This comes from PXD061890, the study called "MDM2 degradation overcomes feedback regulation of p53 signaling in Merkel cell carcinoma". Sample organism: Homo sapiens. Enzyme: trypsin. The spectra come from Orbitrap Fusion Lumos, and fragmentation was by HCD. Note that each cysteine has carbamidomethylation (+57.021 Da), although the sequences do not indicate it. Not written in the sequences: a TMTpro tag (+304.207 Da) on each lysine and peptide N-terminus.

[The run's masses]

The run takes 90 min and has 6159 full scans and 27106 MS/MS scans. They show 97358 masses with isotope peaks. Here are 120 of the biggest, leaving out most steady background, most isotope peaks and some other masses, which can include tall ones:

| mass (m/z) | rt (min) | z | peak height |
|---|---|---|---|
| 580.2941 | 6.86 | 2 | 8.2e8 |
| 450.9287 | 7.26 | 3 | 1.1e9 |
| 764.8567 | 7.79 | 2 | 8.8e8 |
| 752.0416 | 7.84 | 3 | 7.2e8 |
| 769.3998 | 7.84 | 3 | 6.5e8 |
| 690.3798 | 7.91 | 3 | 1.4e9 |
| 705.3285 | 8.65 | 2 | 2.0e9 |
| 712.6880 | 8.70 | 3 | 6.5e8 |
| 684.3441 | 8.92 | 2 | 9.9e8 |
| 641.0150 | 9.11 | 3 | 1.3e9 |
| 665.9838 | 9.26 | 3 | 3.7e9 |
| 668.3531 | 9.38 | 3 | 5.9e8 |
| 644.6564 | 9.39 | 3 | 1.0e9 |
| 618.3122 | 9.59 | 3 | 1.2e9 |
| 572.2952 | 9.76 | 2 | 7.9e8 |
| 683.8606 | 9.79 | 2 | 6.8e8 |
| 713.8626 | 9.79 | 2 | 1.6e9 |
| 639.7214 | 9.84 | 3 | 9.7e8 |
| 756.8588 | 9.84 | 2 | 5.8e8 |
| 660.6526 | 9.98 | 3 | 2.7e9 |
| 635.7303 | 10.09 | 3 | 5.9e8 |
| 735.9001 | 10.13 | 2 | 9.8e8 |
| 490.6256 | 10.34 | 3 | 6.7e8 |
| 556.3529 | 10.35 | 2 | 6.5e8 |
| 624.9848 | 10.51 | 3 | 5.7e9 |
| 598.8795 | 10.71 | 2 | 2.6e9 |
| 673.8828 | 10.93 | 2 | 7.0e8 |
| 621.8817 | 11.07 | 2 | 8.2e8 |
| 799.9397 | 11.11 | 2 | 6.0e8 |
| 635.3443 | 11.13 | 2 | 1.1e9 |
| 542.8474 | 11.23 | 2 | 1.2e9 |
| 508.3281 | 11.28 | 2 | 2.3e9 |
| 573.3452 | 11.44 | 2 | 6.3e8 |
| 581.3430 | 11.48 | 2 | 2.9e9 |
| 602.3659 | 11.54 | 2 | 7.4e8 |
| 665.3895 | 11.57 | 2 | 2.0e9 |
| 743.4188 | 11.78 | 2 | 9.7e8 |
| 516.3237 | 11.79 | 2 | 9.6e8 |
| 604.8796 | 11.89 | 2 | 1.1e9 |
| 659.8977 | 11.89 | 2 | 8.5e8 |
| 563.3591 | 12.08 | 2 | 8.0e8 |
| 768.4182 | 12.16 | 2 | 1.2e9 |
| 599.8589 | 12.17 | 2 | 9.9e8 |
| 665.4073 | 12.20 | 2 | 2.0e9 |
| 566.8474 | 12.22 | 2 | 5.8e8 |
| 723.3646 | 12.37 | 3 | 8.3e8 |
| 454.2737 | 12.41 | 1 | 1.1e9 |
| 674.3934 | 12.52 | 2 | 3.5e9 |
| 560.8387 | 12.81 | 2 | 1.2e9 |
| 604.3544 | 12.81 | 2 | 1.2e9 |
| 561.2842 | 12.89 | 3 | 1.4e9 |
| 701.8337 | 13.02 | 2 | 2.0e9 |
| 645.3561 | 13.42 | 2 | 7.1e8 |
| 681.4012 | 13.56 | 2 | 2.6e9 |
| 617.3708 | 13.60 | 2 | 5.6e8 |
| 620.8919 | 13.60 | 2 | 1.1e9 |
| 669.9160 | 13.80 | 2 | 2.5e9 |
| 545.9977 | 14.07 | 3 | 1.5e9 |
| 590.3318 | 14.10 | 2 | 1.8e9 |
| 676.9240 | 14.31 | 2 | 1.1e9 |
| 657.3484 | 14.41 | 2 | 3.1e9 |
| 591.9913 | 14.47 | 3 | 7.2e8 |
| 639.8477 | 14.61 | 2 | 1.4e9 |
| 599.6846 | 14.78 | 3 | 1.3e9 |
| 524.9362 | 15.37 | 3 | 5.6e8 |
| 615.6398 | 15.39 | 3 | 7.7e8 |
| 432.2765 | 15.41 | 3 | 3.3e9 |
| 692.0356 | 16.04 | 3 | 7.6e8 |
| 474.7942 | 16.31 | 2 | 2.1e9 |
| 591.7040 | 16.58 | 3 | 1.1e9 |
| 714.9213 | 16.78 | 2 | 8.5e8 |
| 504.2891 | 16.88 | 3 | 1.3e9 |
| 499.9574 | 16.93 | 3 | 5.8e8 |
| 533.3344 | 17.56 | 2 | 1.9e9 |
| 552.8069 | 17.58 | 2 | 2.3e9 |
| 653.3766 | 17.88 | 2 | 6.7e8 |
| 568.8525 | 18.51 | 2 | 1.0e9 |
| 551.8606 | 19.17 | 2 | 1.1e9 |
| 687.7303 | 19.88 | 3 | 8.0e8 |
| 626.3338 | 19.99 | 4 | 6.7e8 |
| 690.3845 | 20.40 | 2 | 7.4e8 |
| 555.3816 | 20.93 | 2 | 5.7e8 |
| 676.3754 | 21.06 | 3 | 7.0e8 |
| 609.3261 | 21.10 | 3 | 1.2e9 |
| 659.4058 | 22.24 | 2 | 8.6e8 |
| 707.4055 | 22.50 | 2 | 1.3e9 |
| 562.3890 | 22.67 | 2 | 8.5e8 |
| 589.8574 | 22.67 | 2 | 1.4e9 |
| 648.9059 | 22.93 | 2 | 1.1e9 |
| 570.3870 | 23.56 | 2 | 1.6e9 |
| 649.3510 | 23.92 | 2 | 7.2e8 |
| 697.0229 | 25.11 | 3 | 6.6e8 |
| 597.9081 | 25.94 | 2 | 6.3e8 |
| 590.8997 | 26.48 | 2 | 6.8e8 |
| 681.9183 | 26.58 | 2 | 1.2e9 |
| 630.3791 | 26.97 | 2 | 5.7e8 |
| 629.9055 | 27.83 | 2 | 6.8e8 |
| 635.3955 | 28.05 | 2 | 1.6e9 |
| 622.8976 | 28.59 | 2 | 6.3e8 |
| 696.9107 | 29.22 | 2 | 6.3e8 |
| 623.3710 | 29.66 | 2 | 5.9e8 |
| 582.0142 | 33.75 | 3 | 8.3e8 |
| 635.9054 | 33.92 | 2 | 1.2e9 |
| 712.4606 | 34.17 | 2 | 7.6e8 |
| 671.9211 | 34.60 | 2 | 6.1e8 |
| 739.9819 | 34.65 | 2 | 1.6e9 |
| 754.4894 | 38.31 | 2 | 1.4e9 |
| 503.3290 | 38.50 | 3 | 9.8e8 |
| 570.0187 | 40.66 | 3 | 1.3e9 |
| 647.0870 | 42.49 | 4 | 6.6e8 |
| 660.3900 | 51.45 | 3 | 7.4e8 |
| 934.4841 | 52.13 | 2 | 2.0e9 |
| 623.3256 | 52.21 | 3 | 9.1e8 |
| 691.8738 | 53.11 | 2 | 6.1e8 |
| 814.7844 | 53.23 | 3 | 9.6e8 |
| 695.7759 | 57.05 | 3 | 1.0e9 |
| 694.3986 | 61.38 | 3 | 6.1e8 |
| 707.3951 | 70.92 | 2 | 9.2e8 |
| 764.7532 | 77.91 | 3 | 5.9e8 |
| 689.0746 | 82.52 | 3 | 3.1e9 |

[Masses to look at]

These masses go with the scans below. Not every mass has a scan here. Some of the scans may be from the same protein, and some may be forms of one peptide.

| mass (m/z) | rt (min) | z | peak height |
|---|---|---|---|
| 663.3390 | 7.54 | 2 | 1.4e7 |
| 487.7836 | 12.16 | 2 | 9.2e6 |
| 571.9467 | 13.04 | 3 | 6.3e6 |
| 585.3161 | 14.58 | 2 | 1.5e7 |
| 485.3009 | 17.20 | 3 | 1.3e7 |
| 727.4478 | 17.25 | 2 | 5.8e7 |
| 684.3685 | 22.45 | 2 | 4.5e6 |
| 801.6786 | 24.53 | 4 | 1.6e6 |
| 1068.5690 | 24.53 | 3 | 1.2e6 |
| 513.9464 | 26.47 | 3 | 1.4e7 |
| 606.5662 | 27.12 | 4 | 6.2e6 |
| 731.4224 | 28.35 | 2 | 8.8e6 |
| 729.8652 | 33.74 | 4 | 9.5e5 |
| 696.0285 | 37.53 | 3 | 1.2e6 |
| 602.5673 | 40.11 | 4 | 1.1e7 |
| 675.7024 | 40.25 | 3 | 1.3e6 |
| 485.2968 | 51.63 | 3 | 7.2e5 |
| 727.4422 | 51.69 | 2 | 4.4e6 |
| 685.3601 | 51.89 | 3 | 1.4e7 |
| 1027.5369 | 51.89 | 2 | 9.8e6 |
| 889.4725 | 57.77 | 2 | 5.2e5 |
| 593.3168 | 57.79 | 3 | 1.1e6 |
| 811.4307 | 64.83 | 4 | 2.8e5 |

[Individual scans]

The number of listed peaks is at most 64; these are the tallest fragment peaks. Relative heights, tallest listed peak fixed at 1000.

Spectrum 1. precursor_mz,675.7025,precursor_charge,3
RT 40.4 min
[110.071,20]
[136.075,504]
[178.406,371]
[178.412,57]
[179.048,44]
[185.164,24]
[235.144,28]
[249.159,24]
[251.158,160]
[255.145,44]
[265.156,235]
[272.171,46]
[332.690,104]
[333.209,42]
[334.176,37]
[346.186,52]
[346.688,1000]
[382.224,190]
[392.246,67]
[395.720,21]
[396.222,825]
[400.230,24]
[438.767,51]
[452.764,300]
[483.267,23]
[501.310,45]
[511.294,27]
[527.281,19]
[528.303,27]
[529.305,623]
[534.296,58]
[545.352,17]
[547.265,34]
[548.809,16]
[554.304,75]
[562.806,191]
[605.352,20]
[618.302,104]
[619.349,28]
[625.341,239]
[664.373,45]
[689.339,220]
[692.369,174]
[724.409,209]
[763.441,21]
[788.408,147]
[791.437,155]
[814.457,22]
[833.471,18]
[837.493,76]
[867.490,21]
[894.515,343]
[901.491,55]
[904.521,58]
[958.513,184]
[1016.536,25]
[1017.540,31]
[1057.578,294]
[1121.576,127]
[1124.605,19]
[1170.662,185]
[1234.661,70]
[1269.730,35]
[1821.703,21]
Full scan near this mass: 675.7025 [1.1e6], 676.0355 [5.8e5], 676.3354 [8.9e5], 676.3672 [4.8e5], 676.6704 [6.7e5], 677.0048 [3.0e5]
Proposed sequence: SHYVLYGLVAAM[Oxidation]QPR 99%
Protein: 26S proteasome non-ATPase regulatory subunit 2 (PSMD2, Q13200)
Fragment ions:
- y(2), 272.171
- y(3), 400.230
- y(4), 547.265
- y(5), 618.302
- y(6), 689.339
- y(7), 788.408
- y(8), 901.491
- y(9), 958.513
- y(10), 1121.576
- y(11), 1234.661
- b(1), 392.246
- b(2), 529.305
- b(2)++, 265.156
- b(3), 692.369
- b(3)++, 346.688
- b(4), 791.437
- b(4)++, 396.222
- b(5), 904.521
- b(5)++, 452.764
- b(6)++, 534.296
- b(7), 1124.605
- b(7)++, 562.806
- b(8)++, 619.349
- y(2)-NH3, 255.145
- y(4)-CH4SO, 483.267
- y(5)-CH4SO, 554.304
- y(6)-CH4SO, 625.341
- y(7)-CH4SO, 724.409
- y(8)-CH4SO, 837.493
- y(9)-CH4SO, 894.515
- y(10)-CH4SO, 1057.578
- y(11)-CH4SO, 1170.662
- y(12)-CH4SO, 1269.730
- b(2)-H2O, 511.294
- a(2), 501.310
- a(3), 664.373
- a(4), 763.441
- int. LYG, 334.176
- imm. H, 110.071
- imm. Y, 136.075

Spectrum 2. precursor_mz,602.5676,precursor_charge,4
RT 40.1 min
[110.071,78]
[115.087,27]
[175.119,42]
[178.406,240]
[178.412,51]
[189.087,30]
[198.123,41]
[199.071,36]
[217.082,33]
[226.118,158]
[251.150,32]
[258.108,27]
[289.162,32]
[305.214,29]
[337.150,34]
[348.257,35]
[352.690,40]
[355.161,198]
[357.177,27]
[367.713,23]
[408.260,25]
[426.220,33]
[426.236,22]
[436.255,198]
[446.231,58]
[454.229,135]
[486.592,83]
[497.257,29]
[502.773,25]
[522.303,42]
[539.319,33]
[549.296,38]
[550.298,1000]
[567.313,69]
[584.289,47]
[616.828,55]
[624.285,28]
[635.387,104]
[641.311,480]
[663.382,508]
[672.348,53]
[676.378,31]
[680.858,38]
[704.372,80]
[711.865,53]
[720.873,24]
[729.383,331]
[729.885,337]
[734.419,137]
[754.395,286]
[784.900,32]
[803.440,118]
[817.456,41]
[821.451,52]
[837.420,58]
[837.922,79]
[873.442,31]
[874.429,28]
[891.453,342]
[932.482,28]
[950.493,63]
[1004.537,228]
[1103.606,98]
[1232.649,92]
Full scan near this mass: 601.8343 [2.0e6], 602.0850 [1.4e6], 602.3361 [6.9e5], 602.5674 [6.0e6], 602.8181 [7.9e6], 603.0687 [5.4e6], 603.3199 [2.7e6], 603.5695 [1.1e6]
Proposed sequence: MNLASEPQEVLHIGSAHNR 99%
Protein: PDZ and LIM domain protein 1 (PDLIM1, O00151)
Fragment ions:
- y(1), 175.119
- y(2), 289.162
- y(3), 426.220
- y(4), 497.257
- y(5), 584.289
- y(6), 641.311
- y(7), 754.395
- y(8), 891.453
- y(8)++, 446.231
- y(9), 1004.537
- y(9)++, 502.773
- y(10), 1103.606
- y(11), 1232.649
- y(11)++, 616.828
- y(12)++, 680.858
- y(13)++, 729.383
- y(13)+++, 486.592
- y(15)++, 837.420
- b(1), 436.255
- b(2), 550.298
- b(3), 663.382
- b(4), 734.419
- b(5), 821.451
- b(6), 950.493
- y(6)-NH3, 624.285
- y(8)-H2O, 873.442
- y(8)-NH3, 874.429
- y(12)-NH3++, 672.348
- y(13)-NH3++, 720.873
- y(14)-H2O++, 784.900
- b(5)-H2O, 803.440
- b(6)-H2O, 932.482
- a(1), 408.260
- a(2), 522.303
- a(3), 635.387
- int. SE-CO, 189.087
- int. PQ-CO, 198.123
- int. SE-H2O, 199.071
- int. SE, 217.082
- int. PQ, 226.118
- int. LH, 251.150
- int. QE, 258.108
- int. EPQ-H2O, 337.150
- int. EPQ, 355.161
- int. QEV, 357.177
- int. PQEV, 454.229
- int. PQEVL, 567.313
- int. PQEVLH, 704.372
- imm. H, 110.071
- whole tag, 305.214
- y(13)++ 13C, 729.885
- y(15)++ 13C, 837.922

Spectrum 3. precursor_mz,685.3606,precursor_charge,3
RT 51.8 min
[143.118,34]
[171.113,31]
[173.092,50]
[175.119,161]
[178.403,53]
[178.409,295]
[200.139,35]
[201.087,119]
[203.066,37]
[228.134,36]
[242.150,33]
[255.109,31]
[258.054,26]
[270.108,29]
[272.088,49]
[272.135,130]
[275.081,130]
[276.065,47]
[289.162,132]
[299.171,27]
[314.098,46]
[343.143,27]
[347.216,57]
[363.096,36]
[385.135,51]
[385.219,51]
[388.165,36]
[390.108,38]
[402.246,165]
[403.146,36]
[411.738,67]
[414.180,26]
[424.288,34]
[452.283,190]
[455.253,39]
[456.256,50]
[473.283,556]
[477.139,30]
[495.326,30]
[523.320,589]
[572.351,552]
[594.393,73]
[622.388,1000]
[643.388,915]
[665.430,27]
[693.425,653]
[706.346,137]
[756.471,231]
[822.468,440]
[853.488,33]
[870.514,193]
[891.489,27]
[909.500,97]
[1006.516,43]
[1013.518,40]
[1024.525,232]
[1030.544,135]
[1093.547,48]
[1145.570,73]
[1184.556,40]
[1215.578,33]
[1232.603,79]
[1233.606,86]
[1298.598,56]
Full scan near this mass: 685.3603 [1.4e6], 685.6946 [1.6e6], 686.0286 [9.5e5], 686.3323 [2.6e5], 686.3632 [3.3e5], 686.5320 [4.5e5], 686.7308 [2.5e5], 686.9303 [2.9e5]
Proposed sequence: FAVAESDCNLAVALNR 99%
Protein: RNA polymerase II-associated protein 3 (RPAP3, Q9H6T3)
Fragment ions:
- y(1), 175.119
- y(2), 289.162
- y(3), 402.246
- y(4), 473.283
- y(5), 572.351
- y(6), 643.388
- y(7), 756.471
- y(8), 870.514
- y(9), 1030.544
- y(10), 1145.570
- y(11), 1232.603
- b(1), 452.283
- b(2), 523.320
- b(3), 622.388
- b(4), 693.425
- b(5), 822.468
- b(6), 909.500
- b(7), 1024.525
- b(8), 1184.556
- b(9), 1298.598
- y(2)-NH3, 272.135
- y(3)-NH3, 385.219
- y(4)-NH3, 456.256
- y(8)-NH3, 853.488
- y(9)-NH3, 1013.518
- y(11)-NH3, 1215.578
- b(6)-H2O, 891.489
- b(7)-H2O, 1006.516
- a(1), 424.288
- a(2), 495.326
- a(3), 594.393
- a(4), 665.430
- int. AV-CO, 143.118
- int. AV, 171.113
- int. AE-CO, 173.092
- int. NL-CO, 200.139
- int. AE, 201.087
- int. SD, 203.066
- int. NL, 228.134
- int. AVA, 242.150
- int. CN, 275.081
- int. DC, 276.065
- int. NLA, 299.171
- int. SDC, 363.096
- int. CNL, 388.165
- int. DCN, 390.108
- int. AESD, 403.146
- int. SDCN, 477.139
- y(11) 13C, 1233.606

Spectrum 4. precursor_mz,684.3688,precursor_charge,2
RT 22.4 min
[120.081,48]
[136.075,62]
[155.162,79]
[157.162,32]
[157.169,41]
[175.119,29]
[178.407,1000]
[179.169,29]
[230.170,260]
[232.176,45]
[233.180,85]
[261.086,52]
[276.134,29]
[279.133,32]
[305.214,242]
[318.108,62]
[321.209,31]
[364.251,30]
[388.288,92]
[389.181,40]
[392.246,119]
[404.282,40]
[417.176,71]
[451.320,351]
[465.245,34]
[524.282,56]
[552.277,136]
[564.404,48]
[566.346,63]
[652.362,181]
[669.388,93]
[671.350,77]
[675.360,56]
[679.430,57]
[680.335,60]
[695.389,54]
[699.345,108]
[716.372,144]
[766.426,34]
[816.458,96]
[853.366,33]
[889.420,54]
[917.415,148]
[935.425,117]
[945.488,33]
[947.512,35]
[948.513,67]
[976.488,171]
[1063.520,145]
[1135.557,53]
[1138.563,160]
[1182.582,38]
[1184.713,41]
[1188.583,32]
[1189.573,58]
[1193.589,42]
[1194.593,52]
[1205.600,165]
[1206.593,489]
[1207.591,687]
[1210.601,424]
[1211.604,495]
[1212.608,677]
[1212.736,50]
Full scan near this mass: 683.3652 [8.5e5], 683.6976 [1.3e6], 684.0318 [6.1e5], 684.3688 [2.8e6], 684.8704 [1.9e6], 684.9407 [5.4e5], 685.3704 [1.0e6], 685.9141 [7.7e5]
Proposed sequence: unassigned

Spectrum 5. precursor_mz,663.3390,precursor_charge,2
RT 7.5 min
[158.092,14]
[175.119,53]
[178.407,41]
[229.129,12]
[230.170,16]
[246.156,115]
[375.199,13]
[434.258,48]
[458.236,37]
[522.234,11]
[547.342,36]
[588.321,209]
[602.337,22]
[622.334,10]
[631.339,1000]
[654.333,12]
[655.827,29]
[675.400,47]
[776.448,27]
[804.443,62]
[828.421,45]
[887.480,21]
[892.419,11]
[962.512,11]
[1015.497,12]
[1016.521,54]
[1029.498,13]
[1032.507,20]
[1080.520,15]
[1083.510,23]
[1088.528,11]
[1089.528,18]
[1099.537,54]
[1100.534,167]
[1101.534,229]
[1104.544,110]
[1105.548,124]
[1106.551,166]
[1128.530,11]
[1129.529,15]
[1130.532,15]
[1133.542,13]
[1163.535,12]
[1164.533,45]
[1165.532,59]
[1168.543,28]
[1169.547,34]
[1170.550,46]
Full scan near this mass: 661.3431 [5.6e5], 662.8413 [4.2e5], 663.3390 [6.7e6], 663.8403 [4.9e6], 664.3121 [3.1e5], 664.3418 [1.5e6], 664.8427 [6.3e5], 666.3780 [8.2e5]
Proposed sequence: ELQEM[Oxidation]EAR 90%
Protein: DnaJ homolog subfamily C member 21 (DNAJC21, Q5F1R6)
Fragment ions:
- y(1), 175.119
- y(2), 246.156
- y(3), 375.199
- y(4), 522.234
- y(7), 892.419
- b(1), 434.258
- b(2), 547.342
- b(3), 675.400
- b(4), 804.443
- b(6), 1080.520
- y(1)-NH3, 158.092
- y(2)-NH3, 229.129
- y(4)-CH4SO, 458.236
- y(7)-CH4SO, 828.421
- b(5)-CH4SO, 887.480
- b(6)-CH4SO, 1016.521
- b(7)-H2O, 1133.542
- a(4), 776.448
- p-CH4SO++, 631.339
- p-H2O++, 654.333

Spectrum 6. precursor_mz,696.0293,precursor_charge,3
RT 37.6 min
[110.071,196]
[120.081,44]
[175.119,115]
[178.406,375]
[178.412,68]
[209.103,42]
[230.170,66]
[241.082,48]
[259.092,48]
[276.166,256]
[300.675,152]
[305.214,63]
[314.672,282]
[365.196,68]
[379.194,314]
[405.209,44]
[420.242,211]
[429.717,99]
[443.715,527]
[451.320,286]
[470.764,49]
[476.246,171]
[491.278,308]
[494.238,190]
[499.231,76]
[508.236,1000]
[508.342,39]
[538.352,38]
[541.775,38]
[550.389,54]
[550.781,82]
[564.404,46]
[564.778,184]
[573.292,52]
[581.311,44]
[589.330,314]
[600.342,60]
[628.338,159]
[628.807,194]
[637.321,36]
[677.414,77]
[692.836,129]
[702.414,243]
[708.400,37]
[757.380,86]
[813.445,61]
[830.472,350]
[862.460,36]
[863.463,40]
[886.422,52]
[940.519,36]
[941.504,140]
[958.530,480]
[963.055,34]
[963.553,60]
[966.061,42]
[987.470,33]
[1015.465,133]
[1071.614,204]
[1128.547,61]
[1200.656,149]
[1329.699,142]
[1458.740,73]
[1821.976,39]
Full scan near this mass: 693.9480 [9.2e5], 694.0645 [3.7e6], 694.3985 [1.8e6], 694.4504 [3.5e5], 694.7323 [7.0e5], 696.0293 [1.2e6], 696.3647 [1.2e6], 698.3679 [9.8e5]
Proposed sequence: DAHEEEIQQILAETR 99%
Protein: Protein FAM184A (FAM184A, Q8NB25)
Fragment ions:
- y(1), 175.119
- y(2), 276.166
- y(3), 405.209
- y(4), 476.246
- y(5), 589.330
- y(6), 702.414
- y(7), 830.472
- y(8), 958.530
- y(9), 1071.614
- y(10), 1200.656
- y(11), 1329.699
- y(12), 1458.740
- b(1), 420.242
- b(2), 491.278
- b(3), 628.338
- b(3)++, 314.672
- b(4), 757.380
- b(4)++, 379.194
- b(5), 886.422
- b(5)++, 443.715
- b(6), 1015.465
- b(6)++, 508.236
- b(7), 1128.547
- b(7)++, 564.778
- b(8)++, 628.807
- b(9)++, 692.836
- y(7)-NH3, 813.445
- y(8)-H2O, 940.519
- y(8)-NH3, 941.504
- y(8)-H2O++, 470.764
- b(6)-H2O++, 499.231
- a(3), 600.342
- a(6), 987.470
- int. AH, 209.103
- int. EE-H2O, 241.082
- int. EE, 259.092
- imm. H, 110.071
- whole tag, 305.214

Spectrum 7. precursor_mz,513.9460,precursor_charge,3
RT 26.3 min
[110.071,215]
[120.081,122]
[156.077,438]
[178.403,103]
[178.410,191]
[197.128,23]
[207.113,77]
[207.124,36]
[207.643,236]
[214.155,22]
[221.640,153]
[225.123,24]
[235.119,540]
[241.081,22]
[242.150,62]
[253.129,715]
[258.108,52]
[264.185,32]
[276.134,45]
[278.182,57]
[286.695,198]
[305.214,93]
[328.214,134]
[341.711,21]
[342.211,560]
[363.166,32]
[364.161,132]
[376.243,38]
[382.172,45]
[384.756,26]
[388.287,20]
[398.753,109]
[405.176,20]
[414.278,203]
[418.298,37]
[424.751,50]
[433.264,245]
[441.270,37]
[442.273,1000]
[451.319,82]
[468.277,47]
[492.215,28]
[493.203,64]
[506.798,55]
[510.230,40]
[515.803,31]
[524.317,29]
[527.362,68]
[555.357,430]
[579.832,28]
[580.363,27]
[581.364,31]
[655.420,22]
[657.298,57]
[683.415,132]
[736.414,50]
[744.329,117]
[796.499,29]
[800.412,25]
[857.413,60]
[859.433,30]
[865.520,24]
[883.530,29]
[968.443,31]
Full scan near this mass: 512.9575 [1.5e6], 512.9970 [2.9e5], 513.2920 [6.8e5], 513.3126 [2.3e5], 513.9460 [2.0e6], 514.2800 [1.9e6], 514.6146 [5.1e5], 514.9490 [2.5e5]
Proposed sequence: HLQLSFQEPH 99%
Protein: Forkhead box protein K1 (FOXK1, P85037)
Fragment ions:
- y(1), 156.077
- y(2), 253.129
- y(3), 382.172
- y(4), 510.230
- y(5), 657.298
- y(6), 744.329
- y(7), 857.413
- b(1), 442.273
- b(1)++, 221.640
- b(2), 555.357
- b(2)++, 278.182
- b(3), 683.415
- b(3)++, 342.211
- b(4), 796.499
- b(4)++, 398.753
- b(5), 883.530
- b(6)++, 515.803
- b(7)++, 579.832
- y(2)-H2O, 235.119
- y(3)-H2O, 364.161
- y(4)-H2O, 492.215
- y(4)-NH3, 493.203
- y(8)-NH3, 968.443
- b(5)-H2O, 865.520
- b(5)-H2O++, 433.264
- b(6)-H2O++, 506.798
- a(1), 414.278
- a(2), 527.362
- a(3), 655.420
- int. LQ-CO, 214.155
- int. LQ, 242.150
- int. QE, 258.108
- int. FQ, 276.134
- int. SFQ, 363.166
- int. FQE, 405.176
- imm. H, 110.071
- imm. F, 120.081
- whole tag, 305.214

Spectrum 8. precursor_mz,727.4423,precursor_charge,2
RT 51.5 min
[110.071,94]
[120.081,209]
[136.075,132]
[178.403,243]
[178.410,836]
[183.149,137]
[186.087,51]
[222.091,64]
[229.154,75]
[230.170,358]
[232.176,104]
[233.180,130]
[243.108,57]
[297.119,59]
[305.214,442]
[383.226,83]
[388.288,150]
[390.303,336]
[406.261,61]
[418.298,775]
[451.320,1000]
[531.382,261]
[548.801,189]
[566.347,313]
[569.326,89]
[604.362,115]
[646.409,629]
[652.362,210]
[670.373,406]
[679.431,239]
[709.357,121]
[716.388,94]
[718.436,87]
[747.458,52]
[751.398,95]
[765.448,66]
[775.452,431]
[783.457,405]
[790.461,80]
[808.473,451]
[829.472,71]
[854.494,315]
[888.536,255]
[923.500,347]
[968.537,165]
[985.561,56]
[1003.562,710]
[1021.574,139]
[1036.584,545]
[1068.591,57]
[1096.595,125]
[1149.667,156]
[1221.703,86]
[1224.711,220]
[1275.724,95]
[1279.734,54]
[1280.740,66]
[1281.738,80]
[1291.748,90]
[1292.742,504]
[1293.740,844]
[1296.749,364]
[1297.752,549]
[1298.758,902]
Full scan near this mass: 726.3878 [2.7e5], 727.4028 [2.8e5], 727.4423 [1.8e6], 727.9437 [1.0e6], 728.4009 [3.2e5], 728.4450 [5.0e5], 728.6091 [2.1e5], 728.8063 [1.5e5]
Proposed sequence: ILDELDK 99%
Protein: RNA polymerase II-associated protein 3 (RPAP3, Q9H6T3)
Fragment ions:
- y(1), 451.320
- y(2), 566.347
- y(3), 679.431
- y(4), 808.473
- y(5), 923.500
- y(6), 1036.584
- b(1), 418.298
- b(2), 531.382
- b(3), 646.409
- b(4), 775.452
- b(5), 888.536
- b(6), 1003.562
- y(4)-H2O, 790.461
- b(6)-H2O, 985.561
- a(1), 390.303
- a(4), 747.458
- p-H2O++, 718.436
- whole tag, 305.214

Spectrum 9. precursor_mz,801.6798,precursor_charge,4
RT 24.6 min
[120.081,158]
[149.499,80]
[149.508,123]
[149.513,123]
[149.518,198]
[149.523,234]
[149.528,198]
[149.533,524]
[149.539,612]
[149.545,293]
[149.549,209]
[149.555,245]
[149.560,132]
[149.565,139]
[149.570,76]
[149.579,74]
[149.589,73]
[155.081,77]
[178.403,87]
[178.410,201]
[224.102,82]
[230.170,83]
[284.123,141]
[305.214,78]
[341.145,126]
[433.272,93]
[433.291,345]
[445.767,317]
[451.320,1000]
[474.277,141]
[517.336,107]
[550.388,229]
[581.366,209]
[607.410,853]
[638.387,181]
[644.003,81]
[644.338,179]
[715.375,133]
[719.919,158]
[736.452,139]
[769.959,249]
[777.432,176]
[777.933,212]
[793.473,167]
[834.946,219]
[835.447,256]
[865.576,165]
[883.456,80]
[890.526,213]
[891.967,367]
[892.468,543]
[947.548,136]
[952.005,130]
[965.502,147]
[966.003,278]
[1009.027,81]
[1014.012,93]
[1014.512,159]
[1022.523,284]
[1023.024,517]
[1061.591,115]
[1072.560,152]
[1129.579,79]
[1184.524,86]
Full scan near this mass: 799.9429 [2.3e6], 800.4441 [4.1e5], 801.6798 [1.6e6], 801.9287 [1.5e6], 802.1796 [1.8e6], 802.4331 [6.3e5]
Proposed sequence: QKPAQNYDDNFNVNGPGEGVK 99%
Protein: DnaJ homolog subfamily C member 21 (DNAJC21, Q5F1R6)
Fragment ions:
- y(1), 451.320
- y(2), 550.388
- y(3), 607.410
- y(4), 736.452
- y(5), 793.473
- y(6), 890.526
- y(6)++, 445.767
- y(7), 947.548
- y(7)++, 474.277
- y(8), 1061.591
- b(1), 433.272
- b(2), 865.576
- b(2)++, 433.291
- b(4)++, 517.336
- b(5)++, 581.366
- b(6)++, 638.387
- b(7)++, 719.919
- b(8)++, 777.432
- b(9)++, 834.946
- b(10)++, 891.967
- b(11)++, 965.502
- b(12)++, 1022.523
- b(10)-NH3++, 883.456
- b(12)-NH3++, 1014.012
- int. GP, 155.081
- int. PGE, 284.123
- int. GPGE, 341.145
- imm. F, 120.081
- whole tag, 305.214
- b(8)++ 13C, 777.933
- b(9)++ 13C, 835.447
- b(10)++ 13C, 892.468
- b(11)++ 13C, 966.003
- b(12)-NH3++ 13C, 1014.512
- b(12)++ 13C, 1023.024

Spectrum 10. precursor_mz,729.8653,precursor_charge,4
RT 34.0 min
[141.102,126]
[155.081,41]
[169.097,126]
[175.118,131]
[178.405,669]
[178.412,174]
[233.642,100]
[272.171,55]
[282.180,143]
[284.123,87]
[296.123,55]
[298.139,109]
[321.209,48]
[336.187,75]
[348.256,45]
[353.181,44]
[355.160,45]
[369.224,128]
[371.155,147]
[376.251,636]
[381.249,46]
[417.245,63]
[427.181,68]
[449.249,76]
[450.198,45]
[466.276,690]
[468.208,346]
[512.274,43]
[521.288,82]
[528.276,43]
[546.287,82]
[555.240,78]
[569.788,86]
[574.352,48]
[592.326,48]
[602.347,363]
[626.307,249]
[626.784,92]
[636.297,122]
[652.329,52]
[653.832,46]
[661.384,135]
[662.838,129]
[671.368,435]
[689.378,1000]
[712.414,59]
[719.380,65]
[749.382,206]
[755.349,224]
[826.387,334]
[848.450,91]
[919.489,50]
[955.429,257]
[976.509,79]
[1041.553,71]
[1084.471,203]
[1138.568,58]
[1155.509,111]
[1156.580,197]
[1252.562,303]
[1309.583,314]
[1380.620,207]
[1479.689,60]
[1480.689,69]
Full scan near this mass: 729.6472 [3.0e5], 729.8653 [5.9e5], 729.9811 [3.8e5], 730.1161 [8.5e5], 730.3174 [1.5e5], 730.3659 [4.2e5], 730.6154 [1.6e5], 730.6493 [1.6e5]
Proposed sequence: APESPPSADPALVAGPAEEAECPPPR 99%
Protein: DNA-directed RNA polymerase II subunit GRINL1A, isoforms 4/5 (POLR2M, Q6EEV4)
Fragment ions:
- y(1), 175.118
- y(2), 272.171
- y(3), 369.224
- y(4), 466.276
- y(4)++, 233.642
- y(5), 626.307
- y(6), 755.349
- y(7), 826.387
- y(8), 955.429
- y(9), 1084.471
- y(10), 1155.509
- y(11), 1252.562
- y(11)++, 626.784
- y(12), 1309.583
- y(13), 1380.620
- y(14), 1479.689
- b(1), 376.251
- b(3), 602.347
- b(4), 689.378
- b(8), 1041.553
- b(9), 1156.580
- y(4)-NH3, 449.249
- b(4)-H2O, 671.368
- b(9)-H2O, 1138.568
- a(1), 348.256
- a(3), 574.352
- a(4), 661.384
- int. PA-CO, 141.102
- int. GP, 155.081
- int. PA, 169.097
- int. PAL, 282.180
- int. ADP, 284.123
- int. PAE, 298.139
- int. PPSA, 353.181
- int. ADPA, 355.160
- int. PSAD, 371.155
- int. PALV, 381.249
- int. PAEE, 427.181
- int. PPSAD, 468.208
- y(14) 13C, 1480.689

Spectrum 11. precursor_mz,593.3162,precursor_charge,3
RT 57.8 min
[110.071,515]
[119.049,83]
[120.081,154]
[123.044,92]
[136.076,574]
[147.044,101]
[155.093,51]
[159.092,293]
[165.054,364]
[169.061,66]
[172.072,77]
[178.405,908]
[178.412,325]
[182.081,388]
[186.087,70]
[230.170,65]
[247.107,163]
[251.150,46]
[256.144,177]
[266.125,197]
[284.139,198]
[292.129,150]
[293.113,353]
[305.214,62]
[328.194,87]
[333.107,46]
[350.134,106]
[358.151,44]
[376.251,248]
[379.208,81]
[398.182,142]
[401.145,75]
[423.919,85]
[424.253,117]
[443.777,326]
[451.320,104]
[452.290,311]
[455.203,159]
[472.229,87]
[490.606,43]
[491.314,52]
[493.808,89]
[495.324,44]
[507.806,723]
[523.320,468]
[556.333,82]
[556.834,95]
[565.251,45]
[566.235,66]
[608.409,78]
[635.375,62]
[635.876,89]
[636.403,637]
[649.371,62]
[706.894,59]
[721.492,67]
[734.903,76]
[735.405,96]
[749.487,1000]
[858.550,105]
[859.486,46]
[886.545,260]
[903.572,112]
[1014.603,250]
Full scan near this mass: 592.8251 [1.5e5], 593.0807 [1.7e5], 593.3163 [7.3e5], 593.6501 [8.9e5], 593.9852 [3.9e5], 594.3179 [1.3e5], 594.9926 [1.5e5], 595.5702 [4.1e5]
Proposed sequence: AFLLHQPWNGQY 99%
Protein: WD repeat-containing protein 11 (WDR11, Q9BZH6)
Fragment ions:
- y(1), 182.081
- b(1), 376.251
- b(2), 523.320
- b(3), 636.403
- b(4), 749.487
- b(5), 886.545
- b(5)++, 443.777
- b(6), 1014.603
- b(6)++, 507.806
- b(7)++, 556.333
- b(8)++, 649.371
- b(10)++, 734.903
- y(2)-H2O, 292.129
- y(2)-NH3, 293.113
- y(3)-NH3, 350.134
- a(2), 495.324
- a(3), 608.409
- a(4), 721.492
- a(5), 858.550
- int. NG, 172.072
- int. GQ, 186.087
- int. LH, 251.150
- int. PW-CO, 256.144
- int. HQ, 266.125
- int. PW, 284.139
- int. WNG, 358.151
- int. LHQ, 379.208
- int. PWN, 398.182
- int. PWNG, 455.203
- imm. H, 110.071
- imm. F, 120.081
- imm. Y, 136.076
- imm. W, 159.092
- whole tag, 305.214
- b(7)++ 13C, 556.834
- b(10)++ 13C, 735.405

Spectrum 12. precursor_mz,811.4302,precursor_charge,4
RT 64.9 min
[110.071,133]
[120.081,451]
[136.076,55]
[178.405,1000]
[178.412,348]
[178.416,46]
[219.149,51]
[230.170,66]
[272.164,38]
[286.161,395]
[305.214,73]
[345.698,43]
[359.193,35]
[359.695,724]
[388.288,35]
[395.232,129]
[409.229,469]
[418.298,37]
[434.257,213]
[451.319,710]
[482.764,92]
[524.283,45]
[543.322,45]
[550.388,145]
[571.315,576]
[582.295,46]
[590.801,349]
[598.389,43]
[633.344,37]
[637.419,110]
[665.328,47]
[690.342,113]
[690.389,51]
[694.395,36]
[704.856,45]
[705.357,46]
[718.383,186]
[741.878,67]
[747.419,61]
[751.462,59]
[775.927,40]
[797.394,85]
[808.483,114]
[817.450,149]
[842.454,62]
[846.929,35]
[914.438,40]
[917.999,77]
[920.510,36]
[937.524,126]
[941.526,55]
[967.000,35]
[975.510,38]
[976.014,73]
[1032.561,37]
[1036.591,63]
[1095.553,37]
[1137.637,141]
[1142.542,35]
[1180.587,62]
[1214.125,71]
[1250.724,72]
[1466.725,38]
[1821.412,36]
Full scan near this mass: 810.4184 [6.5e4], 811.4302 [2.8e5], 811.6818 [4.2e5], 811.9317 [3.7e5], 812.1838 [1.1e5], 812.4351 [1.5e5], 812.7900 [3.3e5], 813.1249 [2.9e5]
Proposed sequence: EHFVFTDIDGQVYHLTVEGNSVK 99%
Protein: WD repeat-containing protein 11 (WDR11, Q9BZH6)
Fragment ions:
- y(1), 451.319
- y(2), 550.388
- y(3), 637.419
- y(4), 751.462
- y(5), 808.483
- y(6), 937.524
- y(7), 1036.591
- y(8), 1137.637
- y(9), 1250.724
- y(10)++, 694.395
- y(11)++, 775.927
- y(14)++, 917.999
- y(15)++, 975.510
- b(1), 434.257
- b(2), 571.315
- b(2)++, 286.161
- b(3), 718.383
- b(3)++, 359.695
- b(4), 817.450
- b(4)++, 409.229
- b(5)++, 482.764
- b(7), 1180.587
- b(7)++, 590.801
- b(9)++, 704.856
- b(11)++, 797.394
- b(12)++, 846.929
- y(15)-NH3++, 967.000
- b(6)-H2O++, 524.283
- b(16)-NH3++, 1095.553
- a(2), 543.322
- a(3), 690.389
- imm. H, 110.071
- imm. F, 120.081
- imm. Y, 136.076
- whole tag, 305.214
- b(9)++ 13C, 705.357
- y(15)++ 13C, 976.014

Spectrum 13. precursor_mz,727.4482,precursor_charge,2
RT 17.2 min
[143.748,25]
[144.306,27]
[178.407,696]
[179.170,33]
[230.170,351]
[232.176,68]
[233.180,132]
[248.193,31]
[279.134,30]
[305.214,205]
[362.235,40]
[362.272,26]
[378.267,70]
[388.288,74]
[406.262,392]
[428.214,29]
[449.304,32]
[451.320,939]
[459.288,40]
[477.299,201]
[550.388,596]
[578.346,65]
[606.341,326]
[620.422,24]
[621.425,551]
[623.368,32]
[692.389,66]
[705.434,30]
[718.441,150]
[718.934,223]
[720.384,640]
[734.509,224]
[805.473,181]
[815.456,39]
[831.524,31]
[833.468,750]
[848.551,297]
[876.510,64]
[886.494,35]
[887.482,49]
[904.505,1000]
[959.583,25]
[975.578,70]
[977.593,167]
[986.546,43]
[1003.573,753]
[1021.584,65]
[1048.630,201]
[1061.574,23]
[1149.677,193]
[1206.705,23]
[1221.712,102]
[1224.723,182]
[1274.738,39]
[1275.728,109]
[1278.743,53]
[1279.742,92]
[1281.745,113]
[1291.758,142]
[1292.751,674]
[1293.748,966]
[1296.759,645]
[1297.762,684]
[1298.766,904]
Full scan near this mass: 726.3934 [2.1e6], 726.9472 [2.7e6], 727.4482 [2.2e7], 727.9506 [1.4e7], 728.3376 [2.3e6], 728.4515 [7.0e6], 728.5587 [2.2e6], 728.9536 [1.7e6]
Proposed sequence: TAENLAVK 99%
Protein: 3-ketoacyl-CoA thiolase, mitochondrial (ACAA2, P42765)
Fragment ions:
- y(1), 451.320
- y(2), 550.388
- y(3), 621.425
- y(4), 734.509
- y(5), 848.551
- y(6), 977.593
- y(7), 1048.630
- b(1), 406.262
- b(2), 477.299
- b(3), 606.341
- b(4), 720.384
- b(5), 833.468
- b(6), 904.505
- b(7), 1003.573
- y(5)-NH3, 831.524
- y(6)-H2O, 959.583
- b(2)-H2O, 459.288
- b(5)-H2O, 815.456
- b(6)-H2O, 886.494
- b(6)-NH3, 887.482
- b(7)-NH3, 986.546
- a(1), 378.267
- a(2), 449.304
- a(3), 578.346
- a(4), 692.389
- a(5), 805.473
- a(6), 876.510
- a(7), 975.578
- p-H2O++, 718.441
- p-NH3++, 718.934
- int. AENL, 428.214
- whole tag, 305.214

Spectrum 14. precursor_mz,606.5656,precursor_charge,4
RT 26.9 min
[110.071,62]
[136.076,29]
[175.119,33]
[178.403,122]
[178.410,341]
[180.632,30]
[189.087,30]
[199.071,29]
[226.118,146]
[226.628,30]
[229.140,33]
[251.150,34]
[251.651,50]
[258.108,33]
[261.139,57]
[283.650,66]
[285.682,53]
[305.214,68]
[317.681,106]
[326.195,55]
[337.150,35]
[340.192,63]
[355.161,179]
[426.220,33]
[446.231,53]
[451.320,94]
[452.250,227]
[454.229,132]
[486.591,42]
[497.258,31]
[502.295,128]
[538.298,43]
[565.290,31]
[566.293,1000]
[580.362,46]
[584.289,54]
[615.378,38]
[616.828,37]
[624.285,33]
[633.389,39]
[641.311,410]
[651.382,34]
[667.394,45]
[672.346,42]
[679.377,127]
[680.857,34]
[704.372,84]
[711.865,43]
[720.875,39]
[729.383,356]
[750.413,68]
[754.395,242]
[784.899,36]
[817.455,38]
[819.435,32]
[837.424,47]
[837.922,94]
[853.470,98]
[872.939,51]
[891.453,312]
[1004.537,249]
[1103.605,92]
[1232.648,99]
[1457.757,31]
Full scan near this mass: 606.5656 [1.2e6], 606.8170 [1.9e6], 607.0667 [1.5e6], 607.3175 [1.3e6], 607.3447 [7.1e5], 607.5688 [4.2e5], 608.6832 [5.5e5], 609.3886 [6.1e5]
Against scan 2, this peptide measures about 15.99 Da heavier. Shared peaks include scan 2's y(9), y(10), y(11), y(11)++, y(12)++, y(13)++, y(13)+++ and y(15)++. Shifted by that mass: scan 2's b(1) to 452.250, b(2) to 566.293, b(3) to 679.377, b(4) to 750.413.
Proposed sequence: M[Oxidation]NLASEPQEVLHIGSAHNR 99%
Protein: PDZ and LIM domain protein 1 (PDLIM1, O00151)
Fragment ions:
- y(1), 175.119
- y(3), 426.220
- y(4), 497.258
- y(5), 584.289
- y(6), 641.311
- y(7), 754.395
- y(8), 891.453
- y(8)++, 446.231
- y(9), 1004.537
- y(10), 1103.605
- y(11), 1232.648
- y(11)++, 616.828
- y(12)++, 680.857
- y(13), 1457.757
- y(13)++, 729.383
- y(13)+++, 486.591
- y(15)++, 837.424
- y(16)++, 872.939
- b(1), 452.250
- b(2), 566.293
- b(3), 679.377
- b(4), 750.413
- y(6)-NH3, 624.285
- y(12)-NH3++, 672.346
- y(13)-NH3++, 720.875
- y(14)-H2O++, 784.899
- b(2)-CH4SO, 502.295
- b(3)-CH4SO, 615.378
- b(5)-H2O, 819.435
- a(2), 538.298
- a(3), 651.382
- int. PQ, 226.118
- int. LH, 251.150
- int. QE, 258.108
- int. EPQ-H2O, 337.150
- int. EPQ, 355.161
- int. PQEV, 454.229
- int. PQEVLH, 704.372
- imm. H, 110.071
- whole tag, 305.214

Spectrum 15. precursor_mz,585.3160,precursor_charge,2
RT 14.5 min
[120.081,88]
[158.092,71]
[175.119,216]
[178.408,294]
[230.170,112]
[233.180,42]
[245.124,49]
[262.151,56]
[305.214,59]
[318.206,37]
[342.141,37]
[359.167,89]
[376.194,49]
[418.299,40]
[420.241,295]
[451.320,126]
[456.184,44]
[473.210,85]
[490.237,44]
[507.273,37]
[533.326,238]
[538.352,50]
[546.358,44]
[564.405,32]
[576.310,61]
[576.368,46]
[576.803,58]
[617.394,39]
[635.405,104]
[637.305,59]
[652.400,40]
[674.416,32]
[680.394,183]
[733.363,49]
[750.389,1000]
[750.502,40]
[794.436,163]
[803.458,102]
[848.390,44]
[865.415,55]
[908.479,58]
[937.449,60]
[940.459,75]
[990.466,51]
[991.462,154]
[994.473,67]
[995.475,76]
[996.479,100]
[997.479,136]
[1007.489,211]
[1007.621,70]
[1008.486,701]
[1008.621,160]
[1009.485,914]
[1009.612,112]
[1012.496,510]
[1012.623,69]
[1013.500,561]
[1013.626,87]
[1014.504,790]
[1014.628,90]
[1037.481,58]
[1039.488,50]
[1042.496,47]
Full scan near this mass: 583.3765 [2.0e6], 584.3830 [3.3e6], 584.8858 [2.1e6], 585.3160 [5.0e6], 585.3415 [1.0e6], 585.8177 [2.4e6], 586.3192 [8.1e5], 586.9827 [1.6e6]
Proposed sequence: DLFNNSR 99%
Protein: Nucleus accumbens-associated protein 1 (NACC1, Q96RE7)
Fragment ions:
- y(1), 175.119
- y(2), 262.151
- y(3), 376.194
- y(4), 490.237
- y(5), 637.305
- y(6), 750.389
- b(1), 420.241
- b(2), 533.326
- b(3), 680.394
- b(4), 794.436
- b(5), 908.479
- y(1)-NH3, 158.092
- y(2)-NH3, 245.124
- y(3)-NH3, 359.167
- y(4)-NH3, 473.210
- y(6)-NH3, 733.363
- a(3), 652.400
- p-H2O++, 576.310
- p-NH3++, 576.803
- imm. F, 120.081
- whole tag, 305.214

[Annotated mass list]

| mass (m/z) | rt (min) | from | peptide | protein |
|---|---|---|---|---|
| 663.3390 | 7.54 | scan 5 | ELQEM[Oxidation]EAR | DNAJC21 |
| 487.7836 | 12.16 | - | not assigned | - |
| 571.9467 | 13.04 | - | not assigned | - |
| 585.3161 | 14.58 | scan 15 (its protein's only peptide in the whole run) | DLFNNSR | NACC1 (rests on one peptide) |
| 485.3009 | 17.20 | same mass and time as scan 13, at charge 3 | TAENLAVK | ACAA2 |
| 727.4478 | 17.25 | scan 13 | TAENLAVK | ACAA2 |
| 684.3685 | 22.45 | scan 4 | not assigned | - |
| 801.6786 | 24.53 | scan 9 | QKPAQNYDDNFNVNGPGEGVK | DNAJC21 |
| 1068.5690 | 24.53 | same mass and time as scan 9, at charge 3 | QKPAQNYDDNFNVNGPGEGVK | DNAJC21 |
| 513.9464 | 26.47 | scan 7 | HLQLSFQEPH | FOXK1 |
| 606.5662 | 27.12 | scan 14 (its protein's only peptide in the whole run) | M[Oxidation]NLASEPQEVLHIGSAHNR | PDLIM1 (rests on one peptide) |
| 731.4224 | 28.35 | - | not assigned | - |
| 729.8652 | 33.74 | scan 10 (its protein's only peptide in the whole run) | APESPPSADPALVAGPAEEAECPPPR | POLR2M (rests on one peptide) |
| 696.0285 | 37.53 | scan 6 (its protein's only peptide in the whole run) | DAHEEEIQQILAETR | FAM184A (rests on one peptide) |
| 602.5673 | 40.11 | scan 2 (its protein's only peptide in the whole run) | MNLASEPQEVLHIGSAHNR | PDLIM1 (rests on one peptide) |
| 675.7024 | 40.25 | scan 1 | SHYVLYGLVAAM[Oxidation]QPR | PSMD2 |
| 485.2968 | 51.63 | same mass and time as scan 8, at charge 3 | ILDELDK | RPAP3 |
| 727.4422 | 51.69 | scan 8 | ILDELDK | RPAP3 |
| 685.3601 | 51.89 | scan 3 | FAVAESDCNLAVALNR | RPAP3 |
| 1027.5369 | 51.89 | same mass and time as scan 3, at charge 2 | FAVAESDCNLAVALNR | RPAP3 |
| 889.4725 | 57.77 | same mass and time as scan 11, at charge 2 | AFLLHQPWNGQY | WDR11 |
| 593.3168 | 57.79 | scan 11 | AFLLHQPWNGQY | WDR11 |
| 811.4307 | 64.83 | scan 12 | EHFVFTDIDGQVYHLTVEGNSVK | WDR11 |

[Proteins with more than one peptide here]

- Scans 3 and 8: 2 peptides of RNA polymerase II-associated protein 3 (RPAP3, Q9H6T3). These scans cover residues 101-107 and 183-198 of its 665 residues.
- Scans 5 and 9: 2 peptides of DnaJ homolog subfamily C member 21 (DNAJC21, Q5F1R6). These scans cover residues 267-274 and 391-411 of its 531 residues.
- Scans 11 and 12: 2 peptides of WD repeat-containing protein 11 (WDR11, Q9BZH6). These scans cover residues 677-699 and 857-868 of its 1224 residues.